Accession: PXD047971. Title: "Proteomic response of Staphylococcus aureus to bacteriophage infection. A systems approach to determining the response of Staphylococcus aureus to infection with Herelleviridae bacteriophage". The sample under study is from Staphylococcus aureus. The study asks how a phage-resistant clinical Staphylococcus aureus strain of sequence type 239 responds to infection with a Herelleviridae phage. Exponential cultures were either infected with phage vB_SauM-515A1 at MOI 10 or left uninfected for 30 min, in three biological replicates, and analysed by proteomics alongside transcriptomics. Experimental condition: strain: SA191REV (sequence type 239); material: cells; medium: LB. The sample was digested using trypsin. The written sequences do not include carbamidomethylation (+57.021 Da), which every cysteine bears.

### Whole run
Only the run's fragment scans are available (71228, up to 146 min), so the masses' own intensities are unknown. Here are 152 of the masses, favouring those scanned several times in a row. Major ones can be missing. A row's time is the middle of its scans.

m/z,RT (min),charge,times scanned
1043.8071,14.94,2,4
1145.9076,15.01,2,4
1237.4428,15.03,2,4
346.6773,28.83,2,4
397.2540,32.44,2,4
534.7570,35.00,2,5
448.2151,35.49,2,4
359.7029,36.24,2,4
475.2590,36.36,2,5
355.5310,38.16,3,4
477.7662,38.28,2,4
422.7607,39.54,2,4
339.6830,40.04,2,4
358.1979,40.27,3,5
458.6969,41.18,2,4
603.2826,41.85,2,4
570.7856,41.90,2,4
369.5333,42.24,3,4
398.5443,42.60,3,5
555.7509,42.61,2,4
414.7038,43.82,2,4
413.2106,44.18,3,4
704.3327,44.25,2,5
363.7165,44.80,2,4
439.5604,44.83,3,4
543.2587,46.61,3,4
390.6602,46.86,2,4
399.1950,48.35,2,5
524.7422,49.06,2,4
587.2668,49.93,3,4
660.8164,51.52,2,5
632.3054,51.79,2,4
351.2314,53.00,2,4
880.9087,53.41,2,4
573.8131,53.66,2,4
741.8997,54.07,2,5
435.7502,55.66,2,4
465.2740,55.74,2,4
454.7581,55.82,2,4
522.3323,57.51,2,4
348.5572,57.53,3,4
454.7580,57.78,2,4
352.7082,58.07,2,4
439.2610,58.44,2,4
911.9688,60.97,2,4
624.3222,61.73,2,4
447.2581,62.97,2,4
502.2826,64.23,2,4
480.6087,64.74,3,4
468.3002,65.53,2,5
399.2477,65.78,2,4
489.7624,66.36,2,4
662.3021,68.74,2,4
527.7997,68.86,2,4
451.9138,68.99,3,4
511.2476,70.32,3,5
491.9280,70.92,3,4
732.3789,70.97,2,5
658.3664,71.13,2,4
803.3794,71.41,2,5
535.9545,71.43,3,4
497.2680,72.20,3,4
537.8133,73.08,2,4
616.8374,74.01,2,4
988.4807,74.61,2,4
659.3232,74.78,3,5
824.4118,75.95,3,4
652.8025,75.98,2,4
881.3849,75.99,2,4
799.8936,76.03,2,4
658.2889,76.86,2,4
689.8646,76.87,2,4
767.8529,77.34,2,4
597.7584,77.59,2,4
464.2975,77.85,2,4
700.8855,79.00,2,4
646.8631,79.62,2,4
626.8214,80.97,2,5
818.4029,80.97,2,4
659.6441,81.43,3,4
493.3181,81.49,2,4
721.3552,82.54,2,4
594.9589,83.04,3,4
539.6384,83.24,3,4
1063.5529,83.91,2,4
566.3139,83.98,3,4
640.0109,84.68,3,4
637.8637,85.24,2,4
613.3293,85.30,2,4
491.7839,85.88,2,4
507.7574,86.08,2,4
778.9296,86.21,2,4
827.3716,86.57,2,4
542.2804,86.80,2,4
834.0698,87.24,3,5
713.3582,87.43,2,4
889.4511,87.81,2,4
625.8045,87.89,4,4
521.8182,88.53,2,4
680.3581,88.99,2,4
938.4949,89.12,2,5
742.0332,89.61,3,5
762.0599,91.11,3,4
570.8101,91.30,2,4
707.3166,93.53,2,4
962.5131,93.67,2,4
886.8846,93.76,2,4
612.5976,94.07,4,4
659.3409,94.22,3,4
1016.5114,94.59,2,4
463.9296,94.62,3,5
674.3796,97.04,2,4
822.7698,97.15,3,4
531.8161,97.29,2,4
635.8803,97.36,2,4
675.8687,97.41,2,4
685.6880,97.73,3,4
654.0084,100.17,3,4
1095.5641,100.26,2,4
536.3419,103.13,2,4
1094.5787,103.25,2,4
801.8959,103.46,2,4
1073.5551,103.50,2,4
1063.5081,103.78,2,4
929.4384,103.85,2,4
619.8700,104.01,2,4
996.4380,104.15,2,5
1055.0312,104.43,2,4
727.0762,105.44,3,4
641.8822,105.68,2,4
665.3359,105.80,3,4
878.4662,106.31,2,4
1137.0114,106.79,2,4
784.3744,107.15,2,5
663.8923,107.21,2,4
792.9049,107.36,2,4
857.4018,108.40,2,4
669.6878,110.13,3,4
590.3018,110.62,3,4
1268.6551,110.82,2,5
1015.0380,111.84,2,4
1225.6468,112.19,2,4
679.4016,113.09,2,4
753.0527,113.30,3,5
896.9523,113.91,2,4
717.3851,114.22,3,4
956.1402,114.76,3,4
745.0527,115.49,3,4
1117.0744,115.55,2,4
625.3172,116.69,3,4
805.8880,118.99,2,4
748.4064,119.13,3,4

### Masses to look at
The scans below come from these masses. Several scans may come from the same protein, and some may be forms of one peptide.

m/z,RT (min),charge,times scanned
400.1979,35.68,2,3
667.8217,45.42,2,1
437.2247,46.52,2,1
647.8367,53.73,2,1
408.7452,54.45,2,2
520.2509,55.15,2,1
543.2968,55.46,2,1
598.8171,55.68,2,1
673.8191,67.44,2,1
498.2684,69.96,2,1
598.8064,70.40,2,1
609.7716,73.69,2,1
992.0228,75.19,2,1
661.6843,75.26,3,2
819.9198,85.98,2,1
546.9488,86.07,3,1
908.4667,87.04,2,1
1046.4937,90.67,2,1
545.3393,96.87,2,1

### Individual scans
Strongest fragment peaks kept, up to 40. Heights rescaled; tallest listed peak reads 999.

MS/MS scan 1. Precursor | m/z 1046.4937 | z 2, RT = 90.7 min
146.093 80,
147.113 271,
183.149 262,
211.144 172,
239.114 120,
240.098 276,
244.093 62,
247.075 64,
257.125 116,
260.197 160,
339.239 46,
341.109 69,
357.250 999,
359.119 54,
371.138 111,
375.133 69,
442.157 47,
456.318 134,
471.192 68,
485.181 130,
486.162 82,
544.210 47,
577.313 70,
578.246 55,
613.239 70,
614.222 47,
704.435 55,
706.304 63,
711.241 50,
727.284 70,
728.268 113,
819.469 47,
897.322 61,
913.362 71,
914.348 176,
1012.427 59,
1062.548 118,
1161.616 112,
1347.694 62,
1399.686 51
Likeliest peptide: QQMDQNWVQDDTFVPLK
How sure: 0.99
Peaks accounted for: 147.113 is y1, 183.149 is PL-CO internal, 211.144 is PL internal, 239.114 is b2-H2O, 240.098 is b2-NH3, 244.093 is DQ internal, 247.075 is MD internal, 257.125 is b2, 260.197 is y2, 339.239 is y3-H2O, 357.250 is y3, 359.119 is QDD internal, 371.138 is b3-NH3, 375.133 is QMD internal, 456.318 is y4, 485.181 is b4-H2O, 486.162 is b4-NH3, 613.239 is b5-H2O, 614.222 is b5-NH3, 704.435 is y6, 727.284 is b6-H2O, 728.268 is b6-NH3, 819.469 is y7, 913.362 is b7-H2O, 914.348 is b7-NH3, 1012.427 is b8-H2O, 1062.548 is y9, 1161.616 is y10, 1347.694 is y11

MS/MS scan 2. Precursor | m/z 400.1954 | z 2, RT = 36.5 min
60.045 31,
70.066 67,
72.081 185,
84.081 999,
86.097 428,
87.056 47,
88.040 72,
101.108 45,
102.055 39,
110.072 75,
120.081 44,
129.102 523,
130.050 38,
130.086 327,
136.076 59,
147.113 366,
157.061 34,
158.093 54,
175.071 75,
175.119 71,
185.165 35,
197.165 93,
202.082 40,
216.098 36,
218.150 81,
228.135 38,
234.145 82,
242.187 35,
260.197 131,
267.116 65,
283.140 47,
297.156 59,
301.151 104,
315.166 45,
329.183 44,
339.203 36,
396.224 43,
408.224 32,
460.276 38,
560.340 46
Likeliest peptide: unknown

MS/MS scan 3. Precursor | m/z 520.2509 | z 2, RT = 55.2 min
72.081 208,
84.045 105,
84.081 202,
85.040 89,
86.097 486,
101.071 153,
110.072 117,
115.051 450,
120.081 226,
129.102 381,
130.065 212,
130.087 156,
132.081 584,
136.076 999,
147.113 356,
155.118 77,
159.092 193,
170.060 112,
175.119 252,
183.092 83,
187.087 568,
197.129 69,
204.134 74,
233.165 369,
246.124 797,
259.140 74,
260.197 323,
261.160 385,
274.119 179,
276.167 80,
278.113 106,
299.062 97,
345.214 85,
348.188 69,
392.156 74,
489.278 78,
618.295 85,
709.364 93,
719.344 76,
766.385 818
Likeliest peptide: SWGGYNVTR
How sure: 0.99
Peaks accounted for: 72.081 is immonium V, 136.076 is immonium Y, 159.092 is immonium W, 175.119 is y1, 246.124 is a2, 259.140 is y2-NH3, 274.119 is b2, 276.167 is y2, 278.113 is GGY internal, 392.156 is GGYN internal, 489.278 is y4, 709.364 is y6, 766.385 is y7

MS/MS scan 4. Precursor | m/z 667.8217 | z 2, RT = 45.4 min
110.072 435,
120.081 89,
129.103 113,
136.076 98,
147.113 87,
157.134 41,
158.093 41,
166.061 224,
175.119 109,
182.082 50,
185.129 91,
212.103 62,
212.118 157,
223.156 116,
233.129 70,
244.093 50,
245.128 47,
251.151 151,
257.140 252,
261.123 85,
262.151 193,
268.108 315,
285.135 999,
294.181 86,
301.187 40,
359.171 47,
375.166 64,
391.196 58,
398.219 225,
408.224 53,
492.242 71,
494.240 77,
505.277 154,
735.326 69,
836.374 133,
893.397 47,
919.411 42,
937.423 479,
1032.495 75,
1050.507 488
Likeliest peptide: FHLTTNETESR
How sure: 0.99
Peaks accounted for: 110.072 is immonium H, 120.081 is immonium F, 158.093 is y1-NH3, 175.119 is y1, 223.156 is HL-CO internal, 244.093 is NE internal, 245.128 is y2-NH3, 251.151 is HL internal, 257.140 is a2, 262.151 is y2, 285.135 is b2, 391.196 is y3, 398.219 is b3, 492.242 is y4, 735.326 is y6, 836.374 is y7, 919.411 is y8-H2O, 937.423 is y8, 1032.495 is y9-H2O, 1050.507 is y9

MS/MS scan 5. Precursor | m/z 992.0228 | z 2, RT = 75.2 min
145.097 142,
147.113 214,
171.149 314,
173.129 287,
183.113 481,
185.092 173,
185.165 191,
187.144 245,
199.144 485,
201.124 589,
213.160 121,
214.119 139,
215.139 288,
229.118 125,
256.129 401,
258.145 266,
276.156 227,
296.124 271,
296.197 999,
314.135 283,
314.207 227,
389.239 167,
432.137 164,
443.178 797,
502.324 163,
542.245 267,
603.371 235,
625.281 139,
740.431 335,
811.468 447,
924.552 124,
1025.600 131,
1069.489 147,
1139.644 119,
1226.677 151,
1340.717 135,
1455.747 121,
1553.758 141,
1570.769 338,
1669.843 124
Likeliest peptide: VTIVDDNSNTIAHTLIEK
How sure: 0.99
Peaks accounted for: 147.113 is y1, 173.129 is a2, 183.113 is b2-H2O, 185.165 is IV-CO internal, 187.144 is TI-CO internal, 201.124 is b2, 213.160 is IV internal, 215.139 is TI internal, 258.145 is y2-H2O, 276.156 is y2, 296.197 is b3-H2O, 314.207 is b3, 389.239 is y3, 432.137 is DDNS internal, 502.324 is y4, 603.371 is y5, 740.431 is y6, 811.468 is y7, 924.552 is y8, 1025.600 is y9, 1139.644 is y10, 1226.677 is y11, 1340.717 is y12, 1455.747 is y13, 1553.758 is y14-NH3, 1570.769 is y14, 1669.843 is y15

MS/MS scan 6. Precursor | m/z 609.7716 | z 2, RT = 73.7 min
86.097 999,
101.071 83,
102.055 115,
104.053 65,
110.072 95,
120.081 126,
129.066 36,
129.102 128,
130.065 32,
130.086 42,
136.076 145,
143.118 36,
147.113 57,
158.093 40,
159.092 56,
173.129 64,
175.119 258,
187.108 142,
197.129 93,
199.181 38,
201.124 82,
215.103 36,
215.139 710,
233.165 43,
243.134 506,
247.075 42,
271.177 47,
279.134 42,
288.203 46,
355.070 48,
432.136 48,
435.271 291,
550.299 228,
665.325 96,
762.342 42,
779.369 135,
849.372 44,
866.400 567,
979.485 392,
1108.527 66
Likeliest peptide: MDEYLSDFAK
How sure: 0.60
Peaks accounted for: 86.097 is immonium L/I, 102.055 is immonium E, 104.053 is immonium M, 120.081 is immonium F, 129.102 is y1-H2O, 130.086 is y1-NH3, 136.076 is immonium Y, 147.113 is y1, 201.124 is y2-NH3, 247.075 is b2

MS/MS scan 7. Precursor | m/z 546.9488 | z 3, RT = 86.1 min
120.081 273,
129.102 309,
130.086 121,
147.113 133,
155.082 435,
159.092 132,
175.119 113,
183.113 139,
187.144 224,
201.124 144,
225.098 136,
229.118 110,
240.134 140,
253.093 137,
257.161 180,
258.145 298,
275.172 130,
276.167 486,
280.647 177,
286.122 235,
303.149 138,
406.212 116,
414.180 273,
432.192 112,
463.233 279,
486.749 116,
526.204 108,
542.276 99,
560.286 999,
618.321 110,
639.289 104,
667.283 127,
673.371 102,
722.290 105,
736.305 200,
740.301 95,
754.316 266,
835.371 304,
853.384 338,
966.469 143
Likeliest peptide: LDWDHSVIIPGMQK
How sure: 0.99
Peaks accounted for: 129.102 is y1-H2O, 130.086 is y1-NH3, 147.113 is y1, 155.082 is PG internal, 159.092 is immonium W, 201.124 is a2, 225.098 is HS internal, 229.118 is b2, 253.093 is DH internal, 257.161 is y2-H2O, 258.145 is y2-NH3, 275.172 is y2, 280.647 is y5++, 286.122 is PGM internal, 406.212 is y3, 414.180 is PGMQ internal, 463.233 is y4, 526.204 is WDHS internal, 560.286 is y5, 639.289 is a5, 667.283 is b5, 673.371 is y6, 736.305 is b6-H2O, 754.316 is b6, 835.371 is b7-H2O, 853.384 is b7, 966.469 is b8

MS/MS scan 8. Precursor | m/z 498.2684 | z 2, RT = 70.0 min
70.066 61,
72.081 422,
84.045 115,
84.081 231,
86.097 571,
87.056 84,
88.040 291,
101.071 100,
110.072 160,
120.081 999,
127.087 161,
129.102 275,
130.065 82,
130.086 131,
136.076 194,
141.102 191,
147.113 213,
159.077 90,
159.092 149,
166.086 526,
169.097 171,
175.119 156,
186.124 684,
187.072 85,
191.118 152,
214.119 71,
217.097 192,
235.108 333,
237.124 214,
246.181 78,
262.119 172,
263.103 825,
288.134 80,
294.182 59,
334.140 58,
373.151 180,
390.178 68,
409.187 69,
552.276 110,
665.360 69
Likeliest peptide: NVQFNFVK
How sure: 0.90
Peaks accounted for: 72.081 is immonium V, 84.045 is immonium Q-NH3, 84.081 is immonium K-NH3, 87.056 is a1, 101.071 is immonium Q, 120.081 is immonium F, 129.102 is y1-H2O, 130.086 is y1-NH3, 147.113 is y1, 186.124 is a2, 214.119 is b2, 246.181 is y2, 390.178 is QFN internal, 409.187 is FNF internal

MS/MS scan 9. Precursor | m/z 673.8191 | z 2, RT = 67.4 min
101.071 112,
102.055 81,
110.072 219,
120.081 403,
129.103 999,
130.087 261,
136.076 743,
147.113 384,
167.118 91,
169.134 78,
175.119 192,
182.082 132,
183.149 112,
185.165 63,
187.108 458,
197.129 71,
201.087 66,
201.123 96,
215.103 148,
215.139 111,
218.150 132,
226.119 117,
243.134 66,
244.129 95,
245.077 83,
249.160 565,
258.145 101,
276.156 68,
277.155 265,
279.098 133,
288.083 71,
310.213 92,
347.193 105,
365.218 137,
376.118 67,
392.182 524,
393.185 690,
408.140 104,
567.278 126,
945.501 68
Likeliest peptide: KMDEYLSDFAK
How sure: 0.90
Peaks accounted for: 102.055 is immonium E, 120.081 is immonium F, 129.103 is y1-H2O, 130.087 is y1-NH3, 136.076 is immonium Y, 147.113 is y1, 201.123 is y2-NH3, 218.150 is y2, 365.218 is y3, 376.118 is MDE internal, 408.140 is DEY internal, 567.278 is y5

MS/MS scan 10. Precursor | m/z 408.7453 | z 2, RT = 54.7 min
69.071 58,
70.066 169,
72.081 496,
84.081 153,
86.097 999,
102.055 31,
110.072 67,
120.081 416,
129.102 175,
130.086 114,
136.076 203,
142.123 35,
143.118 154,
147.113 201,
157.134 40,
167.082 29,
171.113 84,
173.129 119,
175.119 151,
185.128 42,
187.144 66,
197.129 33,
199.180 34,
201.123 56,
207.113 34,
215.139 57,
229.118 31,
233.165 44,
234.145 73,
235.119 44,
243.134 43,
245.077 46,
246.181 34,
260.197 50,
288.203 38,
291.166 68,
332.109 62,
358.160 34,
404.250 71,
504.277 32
Likeliest peptide: VALELGSK
How sure: 0.99
Peaks accounted for: 72.081 is immonium V, 84.081 is immonium K-NH3, 86.097 is immonium L/I, 102.055 is immonium E, 129.102 is y1-H2O, 130.086 is y1-NH3, 143.118 is a2, 147.113 is y1, 157.134 is AL-CO internal, 171.113 is b2, 185.128 is AL internal, 215.139 is LE-CO internal, 234.145 is y2, 243.134 is LE internal, 291.166 is y3, 404.250 is y4

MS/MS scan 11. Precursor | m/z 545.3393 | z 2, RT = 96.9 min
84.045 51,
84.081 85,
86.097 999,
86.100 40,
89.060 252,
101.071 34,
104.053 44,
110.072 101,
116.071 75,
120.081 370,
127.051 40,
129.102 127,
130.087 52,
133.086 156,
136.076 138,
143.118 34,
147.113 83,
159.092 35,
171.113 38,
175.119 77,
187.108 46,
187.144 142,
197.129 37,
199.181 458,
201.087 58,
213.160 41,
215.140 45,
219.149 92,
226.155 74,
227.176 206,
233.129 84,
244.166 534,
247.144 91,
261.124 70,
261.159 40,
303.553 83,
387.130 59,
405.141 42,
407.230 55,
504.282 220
Likeliest peptide: LIVFIPYPK
How sure: 0.80
Peaks accounted for: 84.081 is immonium K-NH3, 86.097 is immonium L/I, 120.081 is immonium F, 129.102 is y1-H2O, 130.087 is y1-NH3, 136.076 is immonium Y, 147.113 is y1, 199.181 is a2, 213.160 is IV internal, 219.149 is VF-CO internal, 226.155 is y2-H2O, 227.176 is b2, 233.129 is PY-CO internal, 244.166 is y2, 247.144 is VF internal, 261.124 is PY internal, 261.159 is FI internal, 407.230 is y3, 504.282 is y4

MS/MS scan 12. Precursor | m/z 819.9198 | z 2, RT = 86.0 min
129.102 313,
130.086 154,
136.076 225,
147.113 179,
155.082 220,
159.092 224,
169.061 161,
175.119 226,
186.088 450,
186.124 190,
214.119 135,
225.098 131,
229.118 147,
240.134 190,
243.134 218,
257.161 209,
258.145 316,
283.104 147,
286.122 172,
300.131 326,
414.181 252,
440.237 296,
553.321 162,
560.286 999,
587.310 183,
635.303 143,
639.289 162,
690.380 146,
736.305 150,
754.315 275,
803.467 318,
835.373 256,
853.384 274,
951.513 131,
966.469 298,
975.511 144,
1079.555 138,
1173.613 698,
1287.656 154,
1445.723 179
The same neutral mass as scan 7, in a different charge state and at about the same time. The peaks in common include scan 7's b2, b6, b7, b8, y1 and y5.
Likeliest peptide: LDWDHSVIIPGMQK
How sure: 0.90
Peaks accounted for: 129.102 is y1-H2O, 130.086 is y1-NH3, 147.113 is y1, 159.092 is immonium W, 229.118 is b2, 257.161 is y2-H2O, 258.145 is y2-NH3, 286.122 is PGM internal, 414.181 is PGMQ internal, 560.286 is y5, 736.305 is b6-H2O, 754.315 is b6, 835.373 is b7-H2O, 853.384 is b7, 966.469 is b8, 1079.555 is b9

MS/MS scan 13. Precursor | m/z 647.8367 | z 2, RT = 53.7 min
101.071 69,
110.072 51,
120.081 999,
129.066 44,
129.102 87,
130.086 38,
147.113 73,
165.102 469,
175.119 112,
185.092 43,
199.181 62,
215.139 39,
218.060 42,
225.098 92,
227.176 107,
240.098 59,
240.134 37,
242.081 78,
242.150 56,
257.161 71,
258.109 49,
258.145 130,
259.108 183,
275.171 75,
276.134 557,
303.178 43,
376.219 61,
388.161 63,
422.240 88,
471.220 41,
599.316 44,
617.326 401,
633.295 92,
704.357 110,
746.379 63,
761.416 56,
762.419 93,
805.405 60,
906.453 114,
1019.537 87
Likeliest peptide: FQITTSPGSTQK
How sure: 0.99
Peaks accounted for: 101.071 is immonium Q, 120.081 is immonium F, 129.102 is y1-H2O, 130.086 is y1-NH3, 147.113 is y1, 185.092 is SP internal, 215.139 is IT internal, 242.150 is QI internal, 257.161 is y2-H2O, 258.145 is y2-NH3, 259.108 is b2-NH3, 275.171 is y2, 276.134 is b2, 376.219 is y3, 471.220 is PGSTQ internal, 599.316 is y6-H2O, 617.326 is y6, 704.357 is y7, 805.405 is y8, 906.453 is y9, 1019.537 is y10

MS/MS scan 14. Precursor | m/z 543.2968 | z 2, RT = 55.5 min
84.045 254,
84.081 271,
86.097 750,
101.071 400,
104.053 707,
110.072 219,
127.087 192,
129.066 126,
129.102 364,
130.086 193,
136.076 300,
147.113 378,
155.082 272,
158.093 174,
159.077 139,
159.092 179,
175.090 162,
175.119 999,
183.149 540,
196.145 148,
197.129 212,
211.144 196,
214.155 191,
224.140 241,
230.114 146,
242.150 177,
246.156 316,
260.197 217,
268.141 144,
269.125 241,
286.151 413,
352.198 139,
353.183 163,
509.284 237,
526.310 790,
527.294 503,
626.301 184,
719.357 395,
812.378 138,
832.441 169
Likeliest peptide: VGPINSEELK
How sure: 0.85
Peaks accounted for: 84.045 is immonium E-H2O, 84.081 is immonium K-NH3, 86.097 is immonium L/I, 129.102 is a2, 130.086 is y1-NH3, 147.113 is y1, 260.197 is y2, 719.357 is y6, 832.441 is y7

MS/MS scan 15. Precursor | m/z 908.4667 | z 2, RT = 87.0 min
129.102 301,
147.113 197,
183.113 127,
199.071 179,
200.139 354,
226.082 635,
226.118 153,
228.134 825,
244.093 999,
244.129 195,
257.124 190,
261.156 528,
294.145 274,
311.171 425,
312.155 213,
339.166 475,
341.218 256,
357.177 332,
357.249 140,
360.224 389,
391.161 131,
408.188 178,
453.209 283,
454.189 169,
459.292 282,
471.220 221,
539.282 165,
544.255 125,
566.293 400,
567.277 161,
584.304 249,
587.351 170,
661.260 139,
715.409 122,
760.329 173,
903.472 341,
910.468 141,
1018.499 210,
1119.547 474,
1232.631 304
Likeliest peptide: ENINLLTDGMQQVVNK
How sure: 0.99
Peaks accounted for: 129.102 is y1-H2O, 147.113 is y1, 200.139 is NI-CO internal, 226.082 is b2-H2O, 228.134 is NI internal, 244.093 is b2, 244.129 is y2-NH3, 257.124 is QQ internal, 261.156 is y2, 339.166 is b3-H2O, 341.218 is INL internal, 357.177 is b3, 360.224 is y3, 453.209 is b4-H2O, 454.189 is b4-NH3, 459.292 is y4, 471.220 is b4, 566.293 is b5-H2O, 567.277 is b5-NH3, 584.304 is b5, 587.351 is y5, 715.409 is y6, 903.472 is y8, 1018.499 is y9, 1119.547 is y10, 1232.631 is y11

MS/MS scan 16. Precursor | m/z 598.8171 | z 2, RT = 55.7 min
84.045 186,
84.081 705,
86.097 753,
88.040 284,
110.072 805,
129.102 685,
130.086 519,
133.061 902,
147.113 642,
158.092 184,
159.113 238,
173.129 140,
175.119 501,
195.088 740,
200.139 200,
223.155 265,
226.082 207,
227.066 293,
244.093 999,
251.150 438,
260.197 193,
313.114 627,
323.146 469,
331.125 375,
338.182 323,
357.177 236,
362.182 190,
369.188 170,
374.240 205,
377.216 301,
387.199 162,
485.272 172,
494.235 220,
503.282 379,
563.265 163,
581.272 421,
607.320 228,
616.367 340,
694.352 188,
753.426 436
Likeliest peptide: DQSIHIENLK
How sure: 0.99
Peaks accounted for: 84.045 is immonium E-H2O, 84.081 is immonium K-NH3, 86.097 is immonium L/I, 88.040 is a1, 110.072 is immonium H, 129.102 is y1-H2O, 130.086 is y1-NH3, 147.113 is y1, 223.155 is IH-CO internal, 226.082 is b2-H2O, 227.066 is b2-NH3, 244.093 is b2, 251.150 is IH internal, 260.197 is y2, 313.114 is b3-H2O, 331.125 is b3, 338.182 is SIH internal, 357.177 is IEN internal, 374.240 is y3, 377.216 is y6++, 485.272 is y4-H2O, 494.235 is HIEN internal, 503.282 is y4, 581.272 is b5, 616.367 is y5, 694.352 is b6, 753.426 is y6

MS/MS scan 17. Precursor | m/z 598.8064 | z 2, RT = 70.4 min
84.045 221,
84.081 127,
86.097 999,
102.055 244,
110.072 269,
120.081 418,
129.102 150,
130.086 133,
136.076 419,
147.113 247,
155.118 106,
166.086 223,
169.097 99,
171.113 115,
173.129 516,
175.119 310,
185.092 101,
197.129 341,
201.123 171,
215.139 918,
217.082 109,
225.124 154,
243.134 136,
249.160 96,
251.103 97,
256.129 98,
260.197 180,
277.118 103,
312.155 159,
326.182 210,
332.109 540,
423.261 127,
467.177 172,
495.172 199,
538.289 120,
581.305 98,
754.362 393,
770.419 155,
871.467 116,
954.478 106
Likeliest peptide: ELSISEDYIK
How sure: 0.99
Peaks accounted for: 84.045 is immonium E-H2O, 84.081 is immonium K-NH3, 86.097 is immonium L/I, 102.055 is a1, 129.102 is y1-H2O, 130.086 is y1-NH3, 136.076 is immonium Y, 147.113 is y1, 173.129 is LS-CO internal, 201.123 is LS internal, 215.139 is a2, 217.082 is SE internal, 225.124 is b2-H2O, 243.134 is b2, 260.197 is y2, 312.155 is b3-H2O, 332.109 is SED internal, 423.261 is y3, 495.172 is SEDY internal, 538.289 is y4, 754.362 is y6, 954.478 is y8

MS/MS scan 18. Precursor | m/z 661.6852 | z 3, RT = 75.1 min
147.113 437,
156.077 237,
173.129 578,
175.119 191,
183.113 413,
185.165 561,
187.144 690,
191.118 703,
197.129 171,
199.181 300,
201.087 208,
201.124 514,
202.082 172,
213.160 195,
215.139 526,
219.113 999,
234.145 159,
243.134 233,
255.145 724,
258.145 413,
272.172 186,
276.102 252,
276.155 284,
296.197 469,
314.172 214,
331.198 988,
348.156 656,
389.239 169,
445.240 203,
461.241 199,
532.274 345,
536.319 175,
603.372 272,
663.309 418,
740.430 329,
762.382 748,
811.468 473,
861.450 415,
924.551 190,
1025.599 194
The same neutral mass as scan 5, in a different charge state and at about the same time. Recurring here: that scan's y1, y2, y3, y5, y6, y7, y8 and y9.
Likeliest peptide: VTIVDDNSNTIAHTLIEK
How sure: 0.99
Peaks accounted for: 147.113 is y1, 173.129 is a2, 183.113 is b2-H2O, 201.124 is b2, 258.145 is y2-H2O, 276.155 is y2, 296.197 is b3-H2O, 389.239 is y3, 603.372 is y5, 740.430 is y6, 811.468 is y7, 924.551 is y8, 1025.599 is y9

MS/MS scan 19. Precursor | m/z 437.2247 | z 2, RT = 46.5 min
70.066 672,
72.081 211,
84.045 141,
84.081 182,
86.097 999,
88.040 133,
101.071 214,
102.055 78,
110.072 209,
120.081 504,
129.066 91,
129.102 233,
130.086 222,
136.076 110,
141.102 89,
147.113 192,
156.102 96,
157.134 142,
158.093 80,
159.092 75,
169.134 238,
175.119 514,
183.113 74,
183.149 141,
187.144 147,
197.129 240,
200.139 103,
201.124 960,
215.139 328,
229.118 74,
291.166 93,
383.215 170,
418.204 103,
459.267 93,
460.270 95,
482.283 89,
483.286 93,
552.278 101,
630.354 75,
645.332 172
Likeliest peptide: DINIQDR
How sure: 0.75
Peaks accounted for: 84.045 is immonium Q-NH3, 86.097 is immonium L/I, 88.040 is a1, 101.071 is immonium Q, 158.093 is y1-NH3, 175.119 is y1, 201.124 is a2, 229.118 is b2, 418.204 is y3, 645.332 is y5

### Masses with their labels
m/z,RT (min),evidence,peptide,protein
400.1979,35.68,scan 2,unlabelled,-
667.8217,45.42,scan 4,FHLTTNETESR,mecA
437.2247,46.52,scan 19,DINIQDR (uncertain),"mecA, if the peptide is right"
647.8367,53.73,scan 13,FQITTSPGSTQK,mecA
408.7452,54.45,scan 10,VALELGSK,mecA
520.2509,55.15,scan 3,SWGGYNVTR,mecA
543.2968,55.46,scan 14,VGPINSEELK,mecA
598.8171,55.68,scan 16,DQSIHIENLK,mecA
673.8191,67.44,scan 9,KMDEYLSDFAK,mecA
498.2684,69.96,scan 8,NVQFNFVK,mecA
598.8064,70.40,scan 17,ELSISEDYIK,mecA
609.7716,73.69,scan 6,MDEYLSDFAK (uncertain),"mecA, if the peptide is right"
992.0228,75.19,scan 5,VTIVDDNSNTIAHTLIEK,mecA
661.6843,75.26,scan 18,VTIVDDNSNTIAHTLIEK,mecA
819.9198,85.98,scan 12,LDWDHSVIIPGMQK,mecA
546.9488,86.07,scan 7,LDWDHSVIIPGMQK,mecA
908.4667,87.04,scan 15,ENINLLTDGMQQVVNK,mecA
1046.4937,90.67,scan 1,QQMDQNWVQDDTFVPLK,mecA
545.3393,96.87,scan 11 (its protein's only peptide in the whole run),LIVFIPYPK (uncertain),"Colicin V production protein (A0A2X2JWY3), if the peptide is right (rests on one peptide)"

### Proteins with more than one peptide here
- Scans 1, 3, 4, 5, 7, 8, 9, 10, 12, 13, 14, 15, 16, 17 and 18: 13 peptides of Penicillin-binding protein 2 (mecA, M1XH10). These scans cover residues 111-118, 125-148, 189-215, 219-229, 231-241, 256-265, 299-316, 395-406, 437-445, 470-477 and 566-581 of its 781 residues. Scans 6 and 19 may belong here too.